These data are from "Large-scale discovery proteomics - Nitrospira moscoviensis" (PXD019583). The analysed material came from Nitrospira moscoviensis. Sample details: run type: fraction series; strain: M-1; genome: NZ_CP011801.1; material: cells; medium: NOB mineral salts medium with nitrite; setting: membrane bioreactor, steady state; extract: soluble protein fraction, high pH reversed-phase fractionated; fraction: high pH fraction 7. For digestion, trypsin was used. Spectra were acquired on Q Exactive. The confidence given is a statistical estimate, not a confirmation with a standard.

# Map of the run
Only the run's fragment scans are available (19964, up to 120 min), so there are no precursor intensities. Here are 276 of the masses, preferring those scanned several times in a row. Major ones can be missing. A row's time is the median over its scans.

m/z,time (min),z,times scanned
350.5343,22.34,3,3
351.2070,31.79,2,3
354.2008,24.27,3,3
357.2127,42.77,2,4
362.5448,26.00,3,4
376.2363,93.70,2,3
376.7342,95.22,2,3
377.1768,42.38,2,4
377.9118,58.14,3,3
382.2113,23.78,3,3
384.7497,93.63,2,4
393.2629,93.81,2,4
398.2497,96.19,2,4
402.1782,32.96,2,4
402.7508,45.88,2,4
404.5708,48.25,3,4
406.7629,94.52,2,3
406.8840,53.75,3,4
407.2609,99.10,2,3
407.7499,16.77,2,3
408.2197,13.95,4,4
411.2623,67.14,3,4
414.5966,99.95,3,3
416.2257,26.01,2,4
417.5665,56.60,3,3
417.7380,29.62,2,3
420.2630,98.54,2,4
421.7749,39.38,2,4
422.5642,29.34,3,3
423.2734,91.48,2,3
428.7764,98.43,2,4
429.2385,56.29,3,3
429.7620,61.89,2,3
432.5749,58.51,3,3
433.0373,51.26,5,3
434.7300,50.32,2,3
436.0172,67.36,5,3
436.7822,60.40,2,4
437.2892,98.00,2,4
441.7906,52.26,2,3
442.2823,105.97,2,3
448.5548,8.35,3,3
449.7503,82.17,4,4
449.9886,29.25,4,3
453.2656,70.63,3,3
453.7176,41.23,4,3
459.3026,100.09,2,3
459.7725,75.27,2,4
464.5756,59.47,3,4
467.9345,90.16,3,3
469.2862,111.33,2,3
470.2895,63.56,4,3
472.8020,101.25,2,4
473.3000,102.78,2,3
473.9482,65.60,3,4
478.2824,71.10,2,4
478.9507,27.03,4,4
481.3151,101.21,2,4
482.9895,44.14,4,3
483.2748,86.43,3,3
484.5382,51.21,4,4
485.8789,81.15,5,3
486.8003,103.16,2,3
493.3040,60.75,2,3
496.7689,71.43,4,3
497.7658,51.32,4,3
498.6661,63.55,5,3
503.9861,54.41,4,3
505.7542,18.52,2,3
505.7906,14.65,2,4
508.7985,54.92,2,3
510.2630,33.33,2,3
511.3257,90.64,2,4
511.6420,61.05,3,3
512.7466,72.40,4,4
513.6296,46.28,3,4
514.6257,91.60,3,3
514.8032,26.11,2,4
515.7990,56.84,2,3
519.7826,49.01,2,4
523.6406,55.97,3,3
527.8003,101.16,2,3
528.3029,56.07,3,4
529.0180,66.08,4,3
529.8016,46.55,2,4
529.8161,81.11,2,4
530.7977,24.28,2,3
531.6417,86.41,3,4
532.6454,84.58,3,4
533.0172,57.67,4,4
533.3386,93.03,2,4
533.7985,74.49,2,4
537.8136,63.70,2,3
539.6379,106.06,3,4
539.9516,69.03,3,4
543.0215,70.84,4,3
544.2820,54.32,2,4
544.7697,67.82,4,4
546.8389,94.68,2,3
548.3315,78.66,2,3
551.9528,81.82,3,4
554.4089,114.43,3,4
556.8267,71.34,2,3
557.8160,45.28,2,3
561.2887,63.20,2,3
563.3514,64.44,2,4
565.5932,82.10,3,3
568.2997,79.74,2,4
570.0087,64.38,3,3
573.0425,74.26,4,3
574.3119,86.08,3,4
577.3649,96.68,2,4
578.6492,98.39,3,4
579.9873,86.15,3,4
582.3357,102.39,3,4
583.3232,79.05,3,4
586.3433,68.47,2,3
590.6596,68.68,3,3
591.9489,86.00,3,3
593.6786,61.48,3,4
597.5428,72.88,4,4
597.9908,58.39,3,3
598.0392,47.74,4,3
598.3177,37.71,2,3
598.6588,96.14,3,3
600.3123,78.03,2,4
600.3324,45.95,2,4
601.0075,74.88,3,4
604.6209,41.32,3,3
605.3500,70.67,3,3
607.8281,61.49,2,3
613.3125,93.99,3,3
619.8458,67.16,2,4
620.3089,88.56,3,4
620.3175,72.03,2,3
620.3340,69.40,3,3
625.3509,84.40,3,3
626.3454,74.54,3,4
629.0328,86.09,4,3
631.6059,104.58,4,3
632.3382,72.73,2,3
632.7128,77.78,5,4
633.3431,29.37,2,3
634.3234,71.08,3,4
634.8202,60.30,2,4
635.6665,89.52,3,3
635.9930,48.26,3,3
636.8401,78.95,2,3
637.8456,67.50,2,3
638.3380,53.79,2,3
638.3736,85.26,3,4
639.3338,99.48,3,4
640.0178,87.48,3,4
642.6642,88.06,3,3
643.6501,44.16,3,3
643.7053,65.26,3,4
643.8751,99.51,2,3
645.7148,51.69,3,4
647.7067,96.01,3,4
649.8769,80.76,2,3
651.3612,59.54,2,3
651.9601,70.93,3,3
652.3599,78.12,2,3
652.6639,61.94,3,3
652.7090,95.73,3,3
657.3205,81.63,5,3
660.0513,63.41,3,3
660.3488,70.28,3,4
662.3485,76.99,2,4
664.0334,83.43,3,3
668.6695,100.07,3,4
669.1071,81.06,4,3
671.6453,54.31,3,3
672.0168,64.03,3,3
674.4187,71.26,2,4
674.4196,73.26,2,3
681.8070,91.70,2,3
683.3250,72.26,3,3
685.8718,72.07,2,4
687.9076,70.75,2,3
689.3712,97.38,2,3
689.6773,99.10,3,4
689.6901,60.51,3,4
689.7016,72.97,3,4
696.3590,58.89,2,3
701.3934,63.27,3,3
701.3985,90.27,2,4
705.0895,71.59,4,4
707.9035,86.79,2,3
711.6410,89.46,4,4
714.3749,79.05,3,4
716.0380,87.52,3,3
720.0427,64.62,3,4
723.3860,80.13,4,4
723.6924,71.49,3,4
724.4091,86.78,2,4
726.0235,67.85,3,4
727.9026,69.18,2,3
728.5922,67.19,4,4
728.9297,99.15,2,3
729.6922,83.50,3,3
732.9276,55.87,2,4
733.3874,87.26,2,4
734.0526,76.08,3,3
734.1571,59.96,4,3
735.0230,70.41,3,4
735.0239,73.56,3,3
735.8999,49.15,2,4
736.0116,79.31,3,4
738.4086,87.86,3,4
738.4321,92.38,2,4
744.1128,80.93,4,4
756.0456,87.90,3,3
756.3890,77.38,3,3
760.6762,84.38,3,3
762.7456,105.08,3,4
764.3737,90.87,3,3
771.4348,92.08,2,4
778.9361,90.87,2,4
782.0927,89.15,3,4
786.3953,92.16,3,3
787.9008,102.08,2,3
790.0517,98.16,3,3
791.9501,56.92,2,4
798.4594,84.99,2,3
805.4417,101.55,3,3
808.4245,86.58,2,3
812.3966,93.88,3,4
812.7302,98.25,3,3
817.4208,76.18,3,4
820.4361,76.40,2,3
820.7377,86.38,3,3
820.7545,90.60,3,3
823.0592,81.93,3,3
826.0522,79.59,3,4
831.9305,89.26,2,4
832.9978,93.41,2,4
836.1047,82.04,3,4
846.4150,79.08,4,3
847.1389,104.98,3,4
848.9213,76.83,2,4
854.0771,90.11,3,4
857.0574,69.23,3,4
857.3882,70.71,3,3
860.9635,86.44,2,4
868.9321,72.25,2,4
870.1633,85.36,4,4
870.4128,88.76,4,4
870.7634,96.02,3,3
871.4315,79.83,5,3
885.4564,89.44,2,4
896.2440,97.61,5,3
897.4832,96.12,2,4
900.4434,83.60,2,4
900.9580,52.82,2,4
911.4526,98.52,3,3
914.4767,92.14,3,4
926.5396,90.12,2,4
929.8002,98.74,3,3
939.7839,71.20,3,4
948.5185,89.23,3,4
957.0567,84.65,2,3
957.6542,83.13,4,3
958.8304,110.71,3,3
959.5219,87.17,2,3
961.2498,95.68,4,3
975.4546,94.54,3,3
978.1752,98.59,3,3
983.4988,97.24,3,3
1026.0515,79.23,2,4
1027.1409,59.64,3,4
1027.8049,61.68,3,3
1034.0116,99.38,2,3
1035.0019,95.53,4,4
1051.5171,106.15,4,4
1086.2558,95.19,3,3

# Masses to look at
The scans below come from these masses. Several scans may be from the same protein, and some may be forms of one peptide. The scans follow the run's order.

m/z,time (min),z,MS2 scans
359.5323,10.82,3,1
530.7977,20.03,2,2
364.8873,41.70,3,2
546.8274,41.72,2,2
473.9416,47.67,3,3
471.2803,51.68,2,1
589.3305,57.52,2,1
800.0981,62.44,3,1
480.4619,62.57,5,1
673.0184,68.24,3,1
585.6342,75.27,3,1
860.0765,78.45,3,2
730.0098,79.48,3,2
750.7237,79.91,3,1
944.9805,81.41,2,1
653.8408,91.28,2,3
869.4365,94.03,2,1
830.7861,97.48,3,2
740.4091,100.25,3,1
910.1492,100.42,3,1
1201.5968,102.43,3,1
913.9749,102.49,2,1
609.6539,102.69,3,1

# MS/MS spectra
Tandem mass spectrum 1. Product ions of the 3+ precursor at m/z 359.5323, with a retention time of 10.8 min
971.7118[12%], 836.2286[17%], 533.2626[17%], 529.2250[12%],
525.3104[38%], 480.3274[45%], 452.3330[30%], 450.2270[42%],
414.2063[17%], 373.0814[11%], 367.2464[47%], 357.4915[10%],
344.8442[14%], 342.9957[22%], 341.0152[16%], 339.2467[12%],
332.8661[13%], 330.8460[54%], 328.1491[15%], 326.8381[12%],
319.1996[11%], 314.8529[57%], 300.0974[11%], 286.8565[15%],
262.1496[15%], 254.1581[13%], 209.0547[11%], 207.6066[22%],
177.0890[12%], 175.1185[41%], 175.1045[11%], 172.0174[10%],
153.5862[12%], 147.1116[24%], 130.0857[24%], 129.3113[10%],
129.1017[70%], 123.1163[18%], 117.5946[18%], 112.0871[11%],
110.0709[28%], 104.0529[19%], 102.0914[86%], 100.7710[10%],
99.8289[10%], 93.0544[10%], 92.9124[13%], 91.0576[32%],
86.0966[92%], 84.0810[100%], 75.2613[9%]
Peak annotations: 175.1185 is y1 +R, 262.1496 is y2 +S, 450.2270 is y4 +ST, 254.1581 is b2 +RP, 367.2464 is b3 +L, 480.3274 is b4 +L, 533.2626 is y5-64, 339.2467 is a3, 452.3330 is a4, 86.0966 is L/I immonium, 104.0529 is M immonium, 112.0871 is R-17 immonium
Interpretation: RPLLM(ox)STSR
ID confidence: confident, 99%

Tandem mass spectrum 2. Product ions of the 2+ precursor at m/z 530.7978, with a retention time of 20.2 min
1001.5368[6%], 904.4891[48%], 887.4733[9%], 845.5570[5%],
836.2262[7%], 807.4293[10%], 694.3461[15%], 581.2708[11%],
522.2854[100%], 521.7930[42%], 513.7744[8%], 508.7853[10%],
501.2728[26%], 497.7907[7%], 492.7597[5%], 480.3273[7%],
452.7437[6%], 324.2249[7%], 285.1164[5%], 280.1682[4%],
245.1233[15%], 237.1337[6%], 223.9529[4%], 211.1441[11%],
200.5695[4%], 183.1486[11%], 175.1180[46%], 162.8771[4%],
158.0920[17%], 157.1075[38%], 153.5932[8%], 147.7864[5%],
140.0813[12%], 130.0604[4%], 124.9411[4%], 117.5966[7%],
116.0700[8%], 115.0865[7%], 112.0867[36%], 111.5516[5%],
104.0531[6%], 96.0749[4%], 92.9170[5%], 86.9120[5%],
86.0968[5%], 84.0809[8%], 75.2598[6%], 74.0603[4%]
Peak annotations: 175.1180 is y1 +R, 581.2708 is y5, 694.3461 is y6 +L, 807.4293 is y7 +L, 904.4891 is y8 +P, 452.7437 is y8^2, 480.3273 is b4, 157.1075 is y1-18, 158.0920 is y1-17, 245.1233 is y2-17, 887.4733 is y8-17, 237.1337 is b2-17, 521.7930 is prec-18^2, 522.2854 is prec-17^2, 183.1486 is int(PL-28), 211.1441 is int(PL), 324.2249 is int(PLL), 74.0603 is T immonium, 86.0968 is L/I immonium, 104.0531 is M immonium, 112.0867 is R-17 immonium
Interpretation: RPLLMSTSR
ID confidence: confident, 99%

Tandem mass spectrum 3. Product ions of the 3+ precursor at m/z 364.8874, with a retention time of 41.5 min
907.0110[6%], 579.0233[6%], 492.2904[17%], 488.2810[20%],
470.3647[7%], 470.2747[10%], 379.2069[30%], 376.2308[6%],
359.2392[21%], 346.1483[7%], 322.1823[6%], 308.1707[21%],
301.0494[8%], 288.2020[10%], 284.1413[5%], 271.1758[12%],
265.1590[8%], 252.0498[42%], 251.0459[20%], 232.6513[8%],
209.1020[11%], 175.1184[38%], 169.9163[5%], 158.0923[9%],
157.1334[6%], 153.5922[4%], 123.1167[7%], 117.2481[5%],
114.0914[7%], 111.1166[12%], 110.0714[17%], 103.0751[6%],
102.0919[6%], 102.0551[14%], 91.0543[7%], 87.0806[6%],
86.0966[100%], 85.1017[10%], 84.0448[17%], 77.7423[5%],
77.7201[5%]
Peak annotations: 175.1184 is y1 +R, 288.2020 is y2 +L, 359.2392 is y3 +A, 488.2810 is y4 +E, 308.1707 is b3 +AVH, 379.2069 is b4 +A, 492.2904 is b5 +L, 158.0923 is y1-17, 271.1758 is y2-17, 470.2747 is y4-18, 209.1020 is int(HA), 84.0448 is E-18 immonium, 86.0966 is L/I immonium, 102.0551 is E immonium, 110.0714 is H immonium
Interpretation: AVHALIEALR
ID confidence: confident, 99%

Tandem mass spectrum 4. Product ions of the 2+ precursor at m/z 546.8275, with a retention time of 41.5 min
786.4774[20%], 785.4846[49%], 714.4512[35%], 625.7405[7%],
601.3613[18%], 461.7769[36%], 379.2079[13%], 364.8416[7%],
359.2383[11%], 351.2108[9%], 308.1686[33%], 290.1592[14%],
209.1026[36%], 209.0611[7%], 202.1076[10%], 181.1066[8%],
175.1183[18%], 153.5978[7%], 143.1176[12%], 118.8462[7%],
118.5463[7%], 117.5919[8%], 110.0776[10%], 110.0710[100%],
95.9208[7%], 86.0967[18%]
The same neutral mass as scan 3, in a different charge state and at about the same time. Recurring here: scan 3's b3, b4, y1 and y3.
Peak annotations: 175.1183 is y1 +R, 359.2383 is y3 +AL, 601.3613 is y5 +IE, 714.4512 is y6 +L, 785.4846 is y7 +A, 461.7769 is y8^2 +H, 308.1686 is b3 +AVH, 379.2079 is b4 +A, 290.1592 is b3-18, 143.1176 is a2, 351.2108 is a4, 181.1066 is int(HA-28), 209.1026 is int(HA), 86.0967 is L/I immonium, 110.0710 is H immonium
Interpretation: AVHALIEALR
ID confidence: confident, 99%

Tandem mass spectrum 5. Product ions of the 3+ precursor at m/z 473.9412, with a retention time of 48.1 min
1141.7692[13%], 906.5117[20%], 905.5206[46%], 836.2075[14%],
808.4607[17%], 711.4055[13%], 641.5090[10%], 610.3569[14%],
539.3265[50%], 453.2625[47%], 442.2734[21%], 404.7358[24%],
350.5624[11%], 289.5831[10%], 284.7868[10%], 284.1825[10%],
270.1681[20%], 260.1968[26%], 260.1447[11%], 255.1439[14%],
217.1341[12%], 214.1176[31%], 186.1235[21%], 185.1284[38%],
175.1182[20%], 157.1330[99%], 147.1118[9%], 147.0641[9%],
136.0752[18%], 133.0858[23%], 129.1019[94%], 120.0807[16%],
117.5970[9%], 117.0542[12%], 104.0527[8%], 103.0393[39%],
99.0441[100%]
Peak annotations: 175.1182 is y1 +R, 442.2734 is y4 +GLP, 539.3265 is y5 +P, 270.1681 is y5^2, 610.3569 is y6 +A, 711.4055 is y7 +T, 808.4607 is y8 +P, 404.7358 is y8^2, 905.5206 is y9 +P, 453.2625 is y9^2, 185.1284 is b2 +AL, 255.1439 is y2-17, 157.1330 is a2, 104.0527 is M immonium
Interpretation: ALAMKPPTAPGLPR
ID confidence: confident, 99%

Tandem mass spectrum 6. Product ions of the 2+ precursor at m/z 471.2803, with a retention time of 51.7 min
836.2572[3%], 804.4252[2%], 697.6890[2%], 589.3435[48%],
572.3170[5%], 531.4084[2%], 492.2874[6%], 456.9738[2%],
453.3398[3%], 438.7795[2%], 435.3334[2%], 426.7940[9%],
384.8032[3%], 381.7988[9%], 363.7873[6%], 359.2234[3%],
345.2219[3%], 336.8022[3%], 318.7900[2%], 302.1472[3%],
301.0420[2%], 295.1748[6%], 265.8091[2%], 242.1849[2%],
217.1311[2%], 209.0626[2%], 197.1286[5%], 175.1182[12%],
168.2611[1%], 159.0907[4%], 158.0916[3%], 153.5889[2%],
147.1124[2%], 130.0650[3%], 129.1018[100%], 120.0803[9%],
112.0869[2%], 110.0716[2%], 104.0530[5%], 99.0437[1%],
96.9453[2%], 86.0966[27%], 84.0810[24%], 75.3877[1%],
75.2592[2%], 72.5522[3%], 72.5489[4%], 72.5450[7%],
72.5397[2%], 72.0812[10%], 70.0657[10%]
Peak annotations: 175.1182 is y1 +R, 345.2219 is y3 +GI, 492.2874 is y4 +F, 589.3435 is y5 +P, 295.1748 is y5^2, 359.2234 is y6^2 +K, 158.0916 is y1-17, 572.3170 is y5-17, 197.1286 is a2, 302.1472 is int(PFG), 70.0657 is P immonium, 84.0810 is K-17 immonium, 86.0966 is L/I immonium, 112.0869 is R-17 immonium, 120.0803 is F immonium
Interpretation: (pyro)-QLKPFGIR
ID confidence: confident, 98%

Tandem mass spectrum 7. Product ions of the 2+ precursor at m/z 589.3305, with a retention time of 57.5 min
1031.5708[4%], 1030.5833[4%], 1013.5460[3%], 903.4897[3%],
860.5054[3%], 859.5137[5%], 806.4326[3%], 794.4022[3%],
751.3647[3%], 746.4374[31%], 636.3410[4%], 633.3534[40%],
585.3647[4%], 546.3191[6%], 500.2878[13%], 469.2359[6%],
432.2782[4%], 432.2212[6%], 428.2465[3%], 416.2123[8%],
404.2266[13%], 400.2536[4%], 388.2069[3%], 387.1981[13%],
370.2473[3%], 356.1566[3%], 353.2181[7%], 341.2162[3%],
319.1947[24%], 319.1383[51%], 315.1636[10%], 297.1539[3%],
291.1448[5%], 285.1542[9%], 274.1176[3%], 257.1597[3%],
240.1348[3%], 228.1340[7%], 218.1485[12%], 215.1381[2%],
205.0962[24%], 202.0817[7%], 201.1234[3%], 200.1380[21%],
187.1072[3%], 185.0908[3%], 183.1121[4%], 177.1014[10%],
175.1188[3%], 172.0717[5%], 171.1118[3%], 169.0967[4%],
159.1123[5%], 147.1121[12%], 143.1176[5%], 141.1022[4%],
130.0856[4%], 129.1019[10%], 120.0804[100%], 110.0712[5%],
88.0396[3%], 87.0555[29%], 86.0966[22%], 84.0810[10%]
Peak annotations: 147.1121 is y1 +K, 218.1485 is y2 +A, 319.1947 is y3 +T, 432.2782 is y4 +I, 546.3191 is y5 +N, 633.3534 is y6 +S, 746.4374 is y7 +I, 859.5137 is y8 +L, 1030.5833 is y10 +GN, 205.0962 is b2 +FG, 319.1383 is b3 +N, 432.2212 is b4 +L, 129.1019 is y1-18, 130.0856 is y1-17, 200.1380 is y2-18, 201.1234 is y2-17, 177.1014 is a2, 291.1448 is a3, 404.2266 is a4, 172.0717 is int(GN), 202.0817 is int(SN), 215.1381 is int(IT), 228.1340 is int(NL), 285.1542 is int(GNL), 297.1539 is int(ISN-18), 315.1636 is int(ISN), 341.2162 is int(NLI), 416.2123 is int(SNIT), 428.2465 is int(NLIS), 84.0810 is K-17 immonium, 86.0966 is L/I immonium, 87.0555 is N immonium, 120.0804 is F immonium
Interpretation: FGNLISNITAK
ID confidence: confident, 99%

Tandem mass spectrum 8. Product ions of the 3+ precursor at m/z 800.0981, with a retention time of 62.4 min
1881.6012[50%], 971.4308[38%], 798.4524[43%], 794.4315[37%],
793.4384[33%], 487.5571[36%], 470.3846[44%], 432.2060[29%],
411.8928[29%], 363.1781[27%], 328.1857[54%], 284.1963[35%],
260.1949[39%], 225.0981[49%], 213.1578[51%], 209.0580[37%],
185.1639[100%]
Peak annotations: 260.1949 is y2 +LK, 793.4384 is y7, 213.1578 is b2 +LV, 328.1857 is b3 +D, 185.1639 is a2, 794.4315 is prec-17^3, 225.0981 is int(SH), 363.1781 is int(PHQ)
Interpretation: LVDLSHQVTPHQIHDAAYLLK
ID confidence: tentative, 60%

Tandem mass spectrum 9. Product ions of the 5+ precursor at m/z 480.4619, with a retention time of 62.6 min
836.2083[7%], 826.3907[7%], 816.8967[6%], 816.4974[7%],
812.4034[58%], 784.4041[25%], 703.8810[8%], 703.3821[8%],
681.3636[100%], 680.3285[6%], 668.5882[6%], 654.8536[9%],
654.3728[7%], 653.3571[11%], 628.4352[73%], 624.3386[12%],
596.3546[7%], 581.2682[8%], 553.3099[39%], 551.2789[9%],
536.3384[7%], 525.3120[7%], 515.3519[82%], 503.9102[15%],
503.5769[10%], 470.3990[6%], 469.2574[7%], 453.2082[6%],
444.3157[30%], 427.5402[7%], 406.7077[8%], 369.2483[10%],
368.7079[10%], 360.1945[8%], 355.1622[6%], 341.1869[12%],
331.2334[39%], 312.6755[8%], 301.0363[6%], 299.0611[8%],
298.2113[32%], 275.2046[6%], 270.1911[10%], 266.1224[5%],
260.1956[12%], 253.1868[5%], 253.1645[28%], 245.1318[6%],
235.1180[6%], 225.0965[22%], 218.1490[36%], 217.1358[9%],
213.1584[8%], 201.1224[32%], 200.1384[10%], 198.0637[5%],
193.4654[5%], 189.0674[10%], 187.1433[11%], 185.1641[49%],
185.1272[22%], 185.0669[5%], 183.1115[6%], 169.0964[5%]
Peak annotations: 260.1956 is y2 +LK, 187.1433 is y3^2 +L, 536.3384 is y4 +Y, 654.8536 is y11^2, 703.3821 is y12^2 +P, 469.2574 is y12^3, 624.3386 is y16^3, 213.1584 is b2 +LV, 185.1641 is a2, 703.8810 is y12^2+i
Interpretation: LVDLSHQVTPHQIHDAAYLLK
ID confidence: fairly confident, 90%
Probably co-isolated: IRPGEAGMLAILAK (3+, m/z 480.62): 218.1490 is y2, 270.1911 is b2, 331.2334 is y3, 444.3157 is y4, 515.3519 is y5, 553.3099 is b5, 628.4352 is y6, 681.3636 is b7, 812.4034 is b8, 816.4974 is y8

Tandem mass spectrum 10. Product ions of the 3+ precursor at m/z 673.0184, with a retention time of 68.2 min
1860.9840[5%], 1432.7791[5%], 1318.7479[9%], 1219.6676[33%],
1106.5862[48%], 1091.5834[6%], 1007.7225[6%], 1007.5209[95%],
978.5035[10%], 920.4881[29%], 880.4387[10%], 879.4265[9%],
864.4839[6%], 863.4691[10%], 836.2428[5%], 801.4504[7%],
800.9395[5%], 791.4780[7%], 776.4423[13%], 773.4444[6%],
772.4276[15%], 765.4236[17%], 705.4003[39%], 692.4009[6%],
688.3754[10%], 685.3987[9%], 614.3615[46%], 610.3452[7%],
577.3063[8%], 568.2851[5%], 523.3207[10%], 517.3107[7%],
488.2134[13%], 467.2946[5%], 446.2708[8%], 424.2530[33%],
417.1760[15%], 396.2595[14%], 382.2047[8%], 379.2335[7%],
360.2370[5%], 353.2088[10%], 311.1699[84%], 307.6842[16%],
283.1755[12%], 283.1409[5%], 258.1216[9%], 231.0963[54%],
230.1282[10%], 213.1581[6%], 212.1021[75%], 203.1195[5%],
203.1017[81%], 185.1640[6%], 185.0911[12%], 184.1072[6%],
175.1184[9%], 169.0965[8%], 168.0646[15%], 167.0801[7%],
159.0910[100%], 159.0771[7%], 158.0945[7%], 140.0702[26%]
Peak annotations: 360.2370 is y3 +GRK, 705.4003 is y6 +PTF, 353.2088 is y6^2, 776.4423 is y7 +A, 863.4691 is y8 +S, 920.4881 is y9 +G, 1007.5209 is y10 +S, 1106.5862 is y11 +V, 1219.6676 is y12 +L, 610.3452 is y12^2, 1318.7479 is y13 +V, 1432.7791 is y14 +N, 765.4236 is y15^2 +P, 800.9395 is y16^2 +A, 231.0963 is b2 +TE, 417.1760 is b3 +W, 488.2134 is b4 +A, 688.3754 is y6-17, 203.1017 is a2, 159.0771 is int(SA), 169.0965 is int(AP), 184.1072 is int(PN-28), 185.1640 is int(VL-28), 212.1021 is int(PN), 213.1581 is int(VL), 230.1282 is int(WA-28), 258.1216 is int(WA), 283.1409 is int(APN), 311.1699 is int(PNV), 382.2047 is int(APNV), 424.2530 is int(PNVL), 523.3207 is int(PNVLV), 159.0910 is W immonium
Interpretation: TEWAPNVLVSGSAPTFGRK
ID confidence: confident, 99%

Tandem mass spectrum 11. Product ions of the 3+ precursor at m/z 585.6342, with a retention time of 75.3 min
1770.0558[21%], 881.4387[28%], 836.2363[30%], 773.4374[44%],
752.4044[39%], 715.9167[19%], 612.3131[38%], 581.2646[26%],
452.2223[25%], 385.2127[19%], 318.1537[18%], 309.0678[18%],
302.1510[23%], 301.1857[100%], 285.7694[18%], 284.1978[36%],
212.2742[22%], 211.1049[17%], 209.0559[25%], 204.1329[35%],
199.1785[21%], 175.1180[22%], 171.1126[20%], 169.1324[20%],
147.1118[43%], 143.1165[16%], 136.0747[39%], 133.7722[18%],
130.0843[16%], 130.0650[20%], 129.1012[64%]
Peak annotations: 147.1118 is y1 +K, 204.1329 is y2 +G, 301.1857 is y3 +P, 752.4044 is y7, 881.4387 is y8 +E, 129.1012 is y1-18, 130.0843 is y1-17, 612.3131 is b6-18, 302.1510 is int(IMG), 452.2223 is int(SNLH)
Interpretation: QSIMGLMLESNLHPGK
ID confidence: fairly confident, 90%

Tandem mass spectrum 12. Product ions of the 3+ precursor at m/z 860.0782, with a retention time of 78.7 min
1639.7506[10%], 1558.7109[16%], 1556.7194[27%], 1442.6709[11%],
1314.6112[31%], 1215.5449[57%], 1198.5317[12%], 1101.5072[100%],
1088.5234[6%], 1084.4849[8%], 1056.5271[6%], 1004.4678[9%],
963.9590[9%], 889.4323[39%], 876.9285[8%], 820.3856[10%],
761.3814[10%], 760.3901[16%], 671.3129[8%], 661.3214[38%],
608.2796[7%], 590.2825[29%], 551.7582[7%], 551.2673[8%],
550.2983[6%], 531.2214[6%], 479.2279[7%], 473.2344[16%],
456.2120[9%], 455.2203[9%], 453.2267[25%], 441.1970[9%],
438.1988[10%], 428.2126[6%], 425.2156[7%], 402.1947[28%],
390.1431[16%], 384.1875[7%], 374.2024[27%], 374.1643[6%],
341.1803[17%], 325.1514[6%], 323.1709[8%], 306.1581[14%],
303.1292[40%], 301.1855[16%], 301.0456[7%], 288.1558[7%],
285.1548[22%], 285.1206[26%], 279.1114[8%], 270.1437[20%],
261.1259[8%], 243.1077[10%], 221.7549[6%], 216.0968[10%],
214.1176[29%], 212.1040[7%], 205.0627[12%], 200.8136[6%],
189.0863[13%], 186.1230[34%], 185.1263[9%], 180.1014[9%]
Peak annotations: no assignments
Interpretation: unknown

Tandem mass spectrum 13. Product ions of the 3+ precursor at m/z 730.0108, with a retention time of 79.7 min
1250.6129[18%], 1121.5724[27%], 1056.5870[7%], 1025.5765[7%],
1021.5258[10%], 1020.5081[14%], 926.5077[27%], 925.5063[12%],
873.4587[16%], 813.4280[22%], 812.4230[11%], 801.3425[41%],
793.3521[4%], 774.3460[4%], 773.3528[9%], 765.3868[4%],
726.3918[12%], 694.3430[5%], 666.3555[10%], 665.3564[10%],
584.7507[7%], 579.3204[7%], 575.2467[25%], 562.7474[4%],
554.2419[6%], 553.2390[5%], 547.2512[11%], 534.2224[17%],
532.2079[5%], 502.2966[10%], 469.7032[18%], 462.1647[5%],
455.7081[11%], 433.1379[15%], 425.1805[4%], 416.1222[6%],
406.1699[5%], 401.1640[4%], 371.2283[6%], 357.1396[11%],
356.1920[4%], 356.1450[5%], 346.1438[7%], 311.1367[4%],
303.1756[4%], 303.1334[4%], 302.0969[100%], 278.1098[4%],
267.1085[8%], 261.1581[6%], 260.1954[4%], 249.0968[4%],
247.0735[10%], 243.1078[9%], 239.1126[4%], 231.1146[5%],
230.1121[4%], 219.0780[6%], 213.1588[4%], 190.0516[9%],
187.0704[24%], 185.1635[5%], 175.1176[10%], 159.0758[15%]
Peak annotations: no assignments
Interpretation: unknown

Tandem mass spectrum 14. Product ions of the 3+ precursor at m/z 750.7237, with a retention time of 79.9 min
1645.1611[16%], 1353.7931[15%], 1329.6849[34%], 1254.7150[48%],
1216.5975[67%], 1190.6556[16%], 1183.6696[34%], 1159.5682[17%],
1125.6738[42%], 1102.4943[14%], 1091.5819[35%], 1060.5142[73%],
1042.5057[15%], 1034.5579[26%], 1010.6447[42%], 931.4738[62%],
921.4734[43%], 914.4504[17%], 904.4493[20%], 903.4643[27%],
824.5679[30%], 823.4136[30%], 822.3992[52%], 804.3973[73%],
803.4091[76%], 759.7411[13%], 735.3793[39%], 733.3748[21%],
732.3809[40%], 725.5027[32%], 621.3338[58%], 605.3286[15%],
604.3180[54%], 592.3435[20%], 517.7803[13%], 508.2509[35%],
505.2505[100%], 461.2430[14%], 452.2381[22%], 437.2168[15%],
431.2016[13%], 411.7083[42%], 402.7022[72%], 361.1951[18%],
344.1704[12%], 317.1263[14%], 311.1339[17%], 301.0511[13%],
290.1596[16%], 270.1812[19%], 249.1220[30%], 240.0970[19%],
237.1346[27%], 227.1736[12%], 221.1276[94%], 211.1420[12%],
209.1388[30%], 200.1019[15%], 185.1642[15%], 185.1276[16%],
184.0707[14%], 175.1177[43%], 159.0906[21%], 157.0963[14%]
Peak annotations: 175.1177 is y1 +R, 361.1951 is y2 +W, 505.2505 is y4 +GS, 604.3180 is y5 +V, 732.3809 is y6 +Q, 803.4091 is y7 +A, 931.4738 is y8 +Q, 1060.5142 is y9 +E, 1159.5682 is y10 +V, 1216.5975 is y11 +G, 1329.6849 is y12 +L, 237.1346 is b2 +HV, 437.2168 is b4 +AE, 508.2509 is b5 +A, 621.3338 is b6 +L, 735.3793 is b7 +N, 822.3992 is b8 +S, 411.7083 is b8^2, 921.4734 is b9 +V, 461.2430 is b9^2, 1034.5579 is b10 +L, 517.7803 is b10^2, 1091.5819 is b11 +G, 1190.6556 is b12 +V, 344.1704 is y2-17, 431.2016 is y3-17, 914.4504 is y8-17, 1042.5057 is y9-18, 290.1596 is b3-18, 804.3973 is b8-18, 402.7022 is b8-18^2, 903.4643 is b9-18, 904.4493 is b9-17, 452.2381 is b9-18^2, 209.1388 is a2, 157.0963 is int(GV), 185.1276 is int(AL), 200.1019 is int(QA), 270.1812 is int(VLG), 159.0906 is W immonium
Interpretation: HVAEALNSVLGVEQAQVGSWR
ID confidence: confident, 99%

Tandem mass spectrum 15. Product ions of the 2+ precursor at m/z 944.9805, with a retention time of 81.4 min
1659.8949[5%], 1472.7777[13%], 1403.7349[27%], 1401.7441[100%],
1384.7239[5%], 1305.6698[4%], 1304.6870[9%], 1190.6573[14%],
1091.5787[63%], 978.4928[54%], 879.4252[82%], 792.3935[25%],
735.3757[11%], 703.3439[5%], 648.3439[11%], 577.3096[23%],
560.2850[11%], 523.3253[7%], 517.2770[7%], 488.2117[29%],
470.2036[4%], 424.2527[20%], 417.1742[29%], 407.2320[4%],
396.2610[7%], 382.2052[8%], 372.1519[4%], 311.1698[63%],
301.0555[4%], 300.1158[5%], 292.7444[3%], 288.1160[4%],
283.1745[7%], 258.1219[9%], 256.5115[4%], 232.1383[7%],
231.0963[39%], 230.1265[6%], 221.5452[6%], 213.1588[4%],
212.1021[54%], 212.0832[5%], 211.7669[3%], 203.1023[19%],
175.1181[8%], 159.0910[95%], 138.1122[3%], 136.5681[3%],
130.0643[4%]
Against scan 10, this peptide measures about 128.09 Da lighter. Shared peaks include that scan's b2, b3 and b4. Shifted by that mass: that scan's y6 to 577.3096 (y5 here), y7 to 648.3439 (y6 here), y8 to 735.3757 (y7 here), y9 to 792.3935 (y8 here), y10 to 879.4252 (y9 here).
Peak annotations: 175.1181 is y1 +R, 232.1383 is y2 +G, 577.3096 is y5 +PTF, 648.3439 is y6 +A, 735.3757 is y7 +S, 792.3935 is y8 +G, 879.4252 is y9 +S, 978.4928 is y10 +V, 1091.5787 is y11 +L, 1190.6573 is y12 +V, 1304.6870 is y13 +N, 1401.7441 is y14 +P, 1472.7777 is y15 +A, 231.0963 is b2 +TE, 417.1742 is b3 +W, 488.2117 is b4 +A, 560.2850 is y5-17, 1384.7239 is y14-17, 470.2036 is b4-18, 203.1023 is a2, 212.1021 is int(PN), 213.1588 is int(VL), 230.1265 is int(WA-28), 258.1219 is int(WA), 311.1698 is int(PNV), 382.2052 is int(APNV), 424.2527 is int(PNVL), 159.0910 is W immonium
Interpretation: TEWAPNVLVSGSAPTFGR
ID confidence: confident, 99%

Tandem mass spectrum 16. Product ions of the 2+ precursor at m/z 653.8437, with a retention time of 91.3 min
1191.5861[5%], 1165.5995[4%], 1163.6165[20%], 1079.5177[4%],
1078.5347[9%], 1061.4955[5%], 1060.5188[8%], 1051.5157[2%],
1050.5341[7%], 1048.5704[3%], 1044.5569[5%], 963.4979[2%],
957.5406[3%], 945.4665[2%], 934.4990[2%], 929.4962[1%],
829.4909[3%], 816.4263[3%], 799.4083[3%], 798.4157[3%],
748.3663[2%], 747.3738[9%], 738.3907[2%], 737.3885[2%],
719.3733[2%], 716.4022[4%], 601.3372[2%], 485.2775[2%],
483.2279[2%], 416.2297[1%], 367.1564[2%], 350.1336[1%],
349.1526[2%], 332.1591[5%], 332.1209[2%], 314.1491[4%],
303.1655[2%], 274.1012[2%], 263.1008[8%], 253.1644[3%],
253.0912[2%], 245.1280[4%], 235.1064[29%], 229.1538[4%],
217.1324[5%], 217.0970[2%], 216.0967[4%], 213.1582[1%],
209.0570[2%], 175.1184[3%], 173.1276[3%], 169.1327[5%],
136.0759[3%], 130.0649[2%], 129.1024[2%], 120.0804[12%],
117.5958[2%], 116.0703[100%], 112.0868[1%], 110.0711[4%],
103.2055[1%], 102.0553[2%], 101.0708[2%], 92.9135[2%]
Peak annotations: 116.0703 is y1 +P, 229.1538 is y2 +L, 716.4022 is y6, 829.4909 is y7 +L, 957.5406 is y8 +Q, 263.1008 is b2 +DF, 350.1336 is b3 +S, 747.3738 is b6 +QLR, 1078.5347 is b9 +PFS, 332.1209 is b3-18, 1060.5188 is b9-18, 1061.4955 is b9-17, 235.1064 is a2, 1050.5341 is a9, 216.0967 is int(SQ), 217.1324 is int(PF-28), 245.1280 is int(PF), 314.1491 is int(PFS-18), 332.1591 is int(PFS), 485.2775 is int(SQLR), 101.0708 is Q immonium, 112.0868 is R-17 immonium, 120.0804 is F immonium
Interpretation: DFSQLRPFSLP
ID confidence: confident, 99%

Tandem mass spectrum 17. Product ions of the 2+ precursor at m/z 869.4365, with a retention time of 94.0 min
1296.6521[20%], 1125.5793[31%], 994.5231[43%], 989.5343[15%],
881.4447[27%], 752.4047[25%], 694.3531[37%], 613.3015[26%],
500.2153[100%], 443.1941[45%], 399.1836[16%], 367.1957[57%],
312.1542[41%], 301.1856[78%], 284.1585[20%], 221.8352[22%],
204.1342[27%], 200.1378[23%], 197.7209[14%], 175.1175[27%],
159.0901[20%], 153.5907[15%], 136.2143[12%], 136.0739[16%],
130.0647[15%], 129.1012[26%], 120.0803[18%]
Relative to scan 11, the neutral mass is about 17.02 Da lighter. Recurring here: that scan's y2, y3, y7 and y8.
Peak annotations: 204.1342 is y2 +GK, 301.1856 is y3 +P, 752.4047 is y7, 881.4447 is y8 +E, 994.5231 is y9 +L, 1125.5793 is y10 +M, 312.1542 is b3 +(pyro)-QSI, 443.1941 is b4 +M, 500.2153 is b5 +G, 613.3015 is b6 +L, 129.1012 is y1-18, 284.1585 is a3
Interpretation: (pyro)-QSIMGLMLESNLHPGK
ID confidence: confident, 99%

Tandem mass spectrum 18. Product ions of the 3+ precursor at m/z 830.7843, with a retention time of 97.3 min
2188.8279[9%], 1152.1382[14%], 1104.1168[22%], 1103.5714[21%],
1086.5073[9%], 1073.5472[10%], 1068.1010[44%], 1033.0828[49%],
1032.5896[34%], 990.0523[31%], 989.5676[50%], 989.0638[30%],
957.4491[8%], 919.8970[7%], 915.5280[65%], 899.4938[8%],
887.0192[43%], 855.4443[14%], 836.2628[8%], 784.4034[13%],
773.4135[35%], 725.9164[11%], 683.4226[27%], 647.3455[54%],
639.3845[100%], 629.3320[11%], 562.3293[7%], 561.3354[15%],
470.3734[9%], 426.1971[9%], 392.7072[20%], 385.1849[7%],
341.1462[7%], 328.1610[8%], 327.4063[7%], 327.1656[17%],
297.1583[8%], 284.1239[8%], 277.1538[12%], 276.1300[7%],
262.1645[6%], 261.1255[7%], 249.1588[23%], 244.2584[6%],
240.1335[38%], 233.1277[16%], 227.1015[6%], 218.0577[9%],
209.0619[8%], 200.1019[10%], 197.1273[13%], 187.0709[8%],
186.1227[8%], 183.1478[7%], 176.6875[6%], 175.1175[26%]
Peak annotations: 175.1175 is y1 +R, 683.4226 is y6, 639.3845 is y11^2, 887.0192 is y16^2, 915.5280 is y17^2 +G, 989.0638 is y18^2 +F, 1032.5896 is y19^2 +S, 1068.1010 is y20^2 +A, 1152.1382 is y22^2 +PA, 187.0709 is b2 +GE, 284.1239 is b3 +P, 426.1971 is b5 +AA, 277.1538 is y5-17^2, 240.1335 is int(PAA), 327.1656 is int(PAAS), 989.5676 is y18^2+i, 1033.0828 is y19^2+i
Interpretation: GEPAASFGPLIGDPIRLDLQGPLR at M+1
ID confidence: fairly confident, 90%

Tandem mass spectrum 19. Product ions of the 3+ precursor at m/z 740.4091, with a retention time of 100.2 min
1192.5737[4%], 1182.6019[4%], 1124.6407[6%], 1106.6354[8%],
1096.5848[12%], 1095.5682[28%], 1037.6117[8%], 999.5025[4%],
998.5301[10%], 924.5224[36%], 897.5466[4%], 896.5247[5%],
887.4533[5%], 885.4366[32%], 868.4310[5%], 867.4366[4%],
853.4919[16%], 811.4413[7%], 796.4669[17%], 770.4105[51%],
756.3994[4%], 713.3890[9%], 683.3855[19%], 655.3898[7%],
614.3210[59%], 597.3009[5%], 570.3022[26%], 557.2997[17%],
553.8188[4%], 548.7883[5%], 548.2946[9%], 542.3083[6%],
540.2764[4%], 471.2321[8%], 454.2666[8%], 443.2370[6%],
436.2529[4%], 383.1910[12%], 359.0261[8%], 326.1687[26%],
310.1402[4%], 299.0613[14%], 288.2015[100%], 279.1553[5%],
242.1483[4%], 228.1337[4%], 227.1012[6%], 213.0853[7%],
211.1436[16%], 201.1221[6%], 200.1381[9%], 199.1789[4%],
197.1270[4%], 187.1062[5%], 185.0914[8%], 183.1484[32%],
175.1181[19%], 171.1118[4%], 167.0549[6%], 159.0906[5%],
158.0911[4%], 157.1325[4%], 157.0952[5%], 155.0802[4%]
Peak annotations: 175.1181 is y1 +R, 288.2015 is y2 +I, 557.2997 is y5 +PGD, 279.1553 is y5^2, 614.3210 is y6 +G, 713.3890 is y7 +V, 770.4105 is y8 +G, 885.4366 is y9 +D, 998.5301 is y10 +L, 1095.5682 is y11 +P, 548.2946 is y11^2, 1182.6019 is y12 +S, 171.1118 is b2 +GL, 471.2321 is b4 +YH, 570.3022 is b5 +V, 683.3855 is b6 +L, 796.4669 is b7 +L, 853.4919 is b8 +G, 924.5224 is b9 +A, 1037.6117 is b10 +L, 1124.6407 is b11 +S, 158.0911 is y1-17, 540.2764 is y5-17, 597.3009 is y6-17, 867.4366 is y9-18, 1106.6354 is b11-18, 553.8188 is b11-18^2, 443.2370 is a4, 542.3083 is a5, 655.3898 is a6, 896.5247 is a9, 155.0802 is int(GP), 157.0952 is int(GV), 183.1484 is int(PL-28), 185.0914 is int(SP), 201.1221 is int(LS), 211.1436 is int(PL), 242.1483 is int(LGA), 326.1687 is int(PLD), 383.1910 is int(PLDG)
Interpretation: GLYHVLLGALSPLDGVGPGDIR
ID confidence: confident, 99%

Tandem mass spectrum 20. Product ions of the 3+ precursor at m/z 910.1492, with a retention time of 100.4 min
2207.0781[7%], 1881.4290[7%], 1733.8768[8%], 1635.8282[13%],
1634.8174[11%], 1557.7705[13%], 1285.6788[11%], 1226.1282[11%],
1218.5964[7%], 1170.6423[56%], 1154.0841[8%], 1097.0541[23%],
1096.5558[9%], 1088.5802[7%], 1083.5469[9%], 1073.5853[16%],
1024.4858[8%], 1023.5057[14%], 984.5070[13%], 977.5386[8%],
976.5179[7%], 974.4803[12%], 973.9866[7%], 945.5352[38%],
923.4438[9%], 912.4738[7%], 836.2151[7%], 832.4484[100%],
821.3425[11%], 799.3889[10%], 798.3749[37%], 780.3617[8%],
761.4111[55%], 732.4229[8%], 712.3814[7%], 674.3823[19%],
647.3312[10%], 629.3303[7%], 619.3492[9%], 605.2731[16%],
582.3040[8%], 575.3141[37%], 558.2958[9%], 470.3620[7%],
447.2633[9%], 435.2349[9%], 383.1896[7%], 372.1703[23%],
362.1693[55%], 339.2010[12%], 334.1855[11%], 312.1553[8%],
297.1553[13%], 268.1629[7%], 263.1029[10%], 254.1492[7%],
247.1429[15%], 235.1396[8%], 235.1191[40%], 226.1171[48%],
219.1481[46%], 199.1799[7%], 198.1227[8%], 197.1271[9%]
Peak annotations: 575.3141 is y5, 674.3823 is y6 +V, 761.4111 is y7 +S, 832.4484 is y8 +A, 945.5352 is y9 +I, 1073.5853 is y10 +Q, 1170.6423 is y11 +P, 1285.6788 is y12 +D, 1634.8174 is y15 +TFT, 1733.8768 is y16 +V, 984.5070 is y18^2 +PH, 247.1429 is b2 +VF, 362.1693 is b3 +D, 647.3312 is b6 +LTA, 1557.7705 is b14, 558.2958 is b5-18, 629.3303 is b6-18, 976.5179 is b9-18, 1096.5558 is b21-18^2, 1097.0541 is b21-17^2, 219.1481 is a2, 198.1227 is int(PQ-28), 226.1171 is int(PQ), 235.1191 is int(PH), 263.1029 is int(FD), 334.1855 is int(PHV), 339.2010 is int(PQI), 435.2349 is int(PHVT), 582.3040 is int(PHVTF), 1635.8282 is y15+i
Interpretation: VFDLTALPHVTFTDPQIASVGLTER at M+1
ID confidence: confident, 99%

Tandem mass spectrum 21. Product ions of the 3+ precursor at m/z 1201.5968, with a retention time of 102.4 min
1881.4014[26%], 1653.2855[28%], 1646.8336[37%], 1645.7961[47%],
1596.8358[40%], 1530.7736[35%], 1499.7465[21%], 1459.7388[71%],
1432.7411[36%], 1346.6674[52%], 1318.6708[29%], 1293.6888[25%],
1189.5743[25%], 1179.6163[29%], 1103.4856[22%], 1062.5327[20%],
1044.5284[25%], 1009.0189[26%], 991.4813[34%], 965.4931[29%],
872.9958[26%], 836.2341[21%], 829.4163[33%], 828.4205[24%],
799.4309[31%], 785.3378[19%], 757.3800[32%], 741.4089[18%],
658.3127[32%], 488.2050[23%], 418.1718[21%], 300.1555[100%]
Peak annotations: 300.1555 is y3 +PSP, 785.3378 is y8, 488.2050 is b4, 658.3127 is b6 +GL, 757.3800 is b7 +V, 828.4205 is b8 +A, 991.4813 is b9 +Y, 1346.6674 is b13, 1459.7388 is b14 +I, 1530.7736 is b15 +A, 1645.7961 is b16 +D, 1179.6163 is b23^2, 1318.6708 is a13, 418.1718 is int(QMTG), 829.4163 is b8+i
Interpretation: TDRDGLVAYNAGLIADKLEALSAVQMTGQEGNPSP at M+1
ID confidence: fairly confident, 85%

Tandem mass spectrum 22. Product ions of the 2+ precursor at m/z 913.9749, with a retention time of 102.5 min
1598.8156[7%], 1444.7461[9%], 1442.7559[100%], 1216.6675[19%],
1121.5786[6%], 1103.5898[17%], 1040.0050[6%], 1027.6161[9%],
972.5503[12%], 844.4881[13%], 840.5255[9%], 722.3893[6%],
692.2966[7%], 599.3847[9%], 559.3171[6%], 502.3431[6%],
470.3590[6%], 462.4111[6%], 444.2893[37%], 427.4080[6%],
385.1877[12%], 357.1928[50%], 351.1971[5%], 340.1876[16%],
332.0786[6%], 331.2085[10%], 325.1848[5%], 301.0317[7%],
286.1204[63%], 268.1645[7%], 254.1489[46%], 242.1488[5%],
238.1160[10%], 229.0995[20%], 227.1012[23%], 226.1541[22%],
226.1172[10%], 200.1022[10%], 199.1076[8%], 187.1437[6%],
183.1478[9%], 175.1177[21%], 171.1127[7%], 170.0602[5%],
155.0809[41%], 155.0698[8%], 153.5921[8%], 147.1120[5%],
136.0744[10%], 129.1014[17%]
Peak annotations: 175.1177 is y1 +R, 331.2085 is y3 +GV, 444.2893 is y4 +L, 559.3171 is y5 +D, 844.4881 is y8 +TAL, 972.5503 is y9 +Q, 1103.5898 is y10 +M, 1216.6675 is y11 +L, 1442.7559 is y13 +PE, 229.0995 is b2 +MP, 286.1204 is b3 +G, 385.1877 is b4 +V, 357.1928 is a4, 155.0809 is int(PG), 171.1127 is int(LG), 199.1076 is int(PE-28), 227.1012 is int(PE), 254.1489 is int(PGV), 340.1876 is int(PEL)
Interpretation: MPGVPELMQTALDLGVR
ID confidence: confident, 99%

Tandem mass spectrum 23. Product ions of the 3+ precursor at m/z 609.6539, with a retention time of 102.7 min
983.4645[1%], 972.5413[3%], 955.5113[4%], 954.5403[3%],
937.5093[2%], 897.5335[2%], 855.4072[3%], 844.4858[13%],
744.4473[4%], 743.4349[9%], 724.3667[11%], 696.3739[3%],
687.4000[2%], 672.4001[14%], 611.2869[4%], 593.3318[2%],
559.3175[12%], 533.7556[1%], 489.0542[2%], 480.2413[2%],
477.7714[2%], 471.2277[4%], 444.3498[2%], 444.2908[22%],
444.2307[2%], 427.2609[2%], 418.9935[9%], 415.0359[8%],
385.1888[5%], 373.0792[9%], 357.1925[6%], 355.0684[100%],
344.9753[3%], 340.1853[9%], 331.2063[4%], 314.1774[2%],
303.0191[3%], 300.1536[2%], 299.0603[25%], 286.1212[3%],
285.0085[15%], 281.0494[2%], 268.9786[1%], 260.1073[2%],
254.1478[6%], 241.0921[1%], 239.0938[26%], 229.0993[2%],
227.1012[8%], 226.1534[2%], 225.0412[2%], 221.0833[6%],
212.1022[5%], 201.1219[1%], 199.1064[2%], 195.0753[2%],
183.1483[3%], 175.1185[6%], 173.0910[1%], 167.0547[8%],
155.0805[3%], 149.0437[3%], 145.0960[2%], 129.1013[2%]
Same neutral mass as scan 22, in a different charge state and at about the same time. Recurring here: that scan's b3, b4, y1, y3, y4, y5, y8 and y9.
Peak annotations: 175.1185 is y1 +R, 331.2063 is y3 +GV, 444.2908 is y4 +L, 559.3175 is y5 +D, 672.4001 is y6 +L, 743.4349 is y7 +A, 844.4858 is y8 +T, 972.5413 is y9 +Q, 229.0993 is b2 +MP, 286.1212 is b3 +G, 385.1888 is b4 +V, 611.2869 is b6 +PE, 724.3667 is b7 +L, 855.4072 is b8 +M, 983.4645 is b9 +Q, 314.1774 is y3-17, 427.2609 is y4-17, 954.5403 is y9-18, 955.5113 is y9-17, 477.7714 is y9-18^2, 357.1925 is a4, 696.3739 is a7, 254.1478 is int(PGV), 300.1536 is int(ALD), 340.1853 is int(PEL), 471.2277 is int(PELM), 480.2413 is int(PGVPE)
Interpretation: MPGVPELMQTALDLGVR
ID confidence: confident, 99%

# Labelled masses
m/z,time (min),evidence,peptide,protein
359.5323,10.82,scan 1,RPLLM(ox)STSR,Adenosyl-chloride synthase (A0A0K2GGF8)
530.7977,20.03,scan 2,RPLLMSTSR,Adenosyl-chloride synthase (A0A0K2GGF8)
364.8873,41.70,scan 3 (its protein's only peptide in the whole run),AVHALIEALR,HEAT repeat domain-containing protein (A0A0K2GIV6) (rests on one peptide)
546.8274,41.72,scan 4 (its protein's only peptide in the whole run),AVHALIEALR,HEAT repeat domain-containing protein (A0A0K2GIV6) (rests on one peptide)
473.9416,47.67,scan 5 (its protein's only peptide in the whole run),ALAMKPPTAPGLPR,Putative Murein hydrolase EnvC (A0A0K2GG90) (rests on one peptide)
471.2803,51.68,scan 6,(pyro)-QLKPFGIR,recR
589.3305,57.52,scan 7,FGNLISNITAK,Adenosyl-chloride synthase (A0A0K2GGF8)
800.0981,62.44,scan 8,LVDLSHQVTPHQIHDAAYLLK (uncertain),"Adenosyl-chloride synthase (A0A0K2GGF8), if the peptide is right"
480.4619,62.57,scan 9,LVDLSHQVTPHQIHDAAYLLK,Adenosyl-chloride synthase (A0A0K2GGF8)
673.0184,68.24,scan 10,TEWAPNVLVSGSAPTFGRK,ttgC
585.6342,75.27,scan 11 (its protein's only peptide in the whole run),QSIMGLMLESNLHPGK,aroF (rests on one peptide)
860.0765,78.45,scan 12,not assigned,-
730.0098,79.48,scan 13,not assigned,-
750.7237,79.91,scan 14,HVAEALNSVLGVEQAQVGSWR,merA
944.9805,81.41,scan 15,TEWAPNVLVSGSAPTFGR,ttgC
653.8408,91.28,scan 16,DFSQLRPFSLP,Uncharacterized protein (A0A0K2GCV9)
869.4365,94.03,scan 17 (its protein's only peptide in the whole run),(pyro)-QSIMGLMLESNLHPGK,aroF (rests on one peptide)
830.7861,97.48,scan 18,GEPAASFGPLIGDPIRLDLQGPLR at M+1,Adenosyl-chloride synthase (A0A0K2GGF8)
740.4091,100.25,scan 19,GLYHVLLGALSPLDGVGPGDIR,recR
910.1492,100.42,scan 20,VFDLTALPHVTFTDPQIASVGLTER at M+1,merA
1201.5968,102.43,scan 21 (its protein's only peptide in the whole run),TDRDGLVAYNAGLIADKLEALSAVQMTGQEGNPSP at M+1,HEAT repeat domain-containing protein (A0A0K2GIV6) (rests on one peptide)
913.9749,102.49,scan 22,MPGVPELMQTALDLGVR,Peroxiredoxin family protein (A0A0K2GJU5)
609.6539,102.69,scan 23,MPGVPELMQTALDLGVR,Peroxiredoxin family protein (A0A0K2GJU5)

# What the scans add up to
- Scans 1, 2, 7, 9 and 18: 4 peptides of Adenosyl-chloride synthase (NITMOv2_3319, A0A0K2GGF8). These scans cover residues 37-57, 82-90, 146-169 and 184-194 of its 266 residues. Scan 8 may belong here too.
- Scans 3, 4 and 21: 2 peptides of HEAT repeat domain-containing protein (NITMOv2_4497, A0A0K2GIV6). These scans cover residues 35-44 and 331-365 of its 365 residues.
- Scans 6 and 19: 2 peptides of Recombination protein RecR (recR, A0A0K2G6P5). These scans cover residues 104-125 and 161-168 of its 200 residues.
- Scans 10 and 15: 2 peptides of RND efflux system, outer membrane factor lipoprotein (ttgC, A0A0K2G6B8). These scans cover residues 99-117 of its 478 residues.
- Scans 14 and 20: 2 peptides of Mercuric reductase (merA, A0A0K2GIB4). These scans cover residues 22-42 and 424-448 of its 554 residues.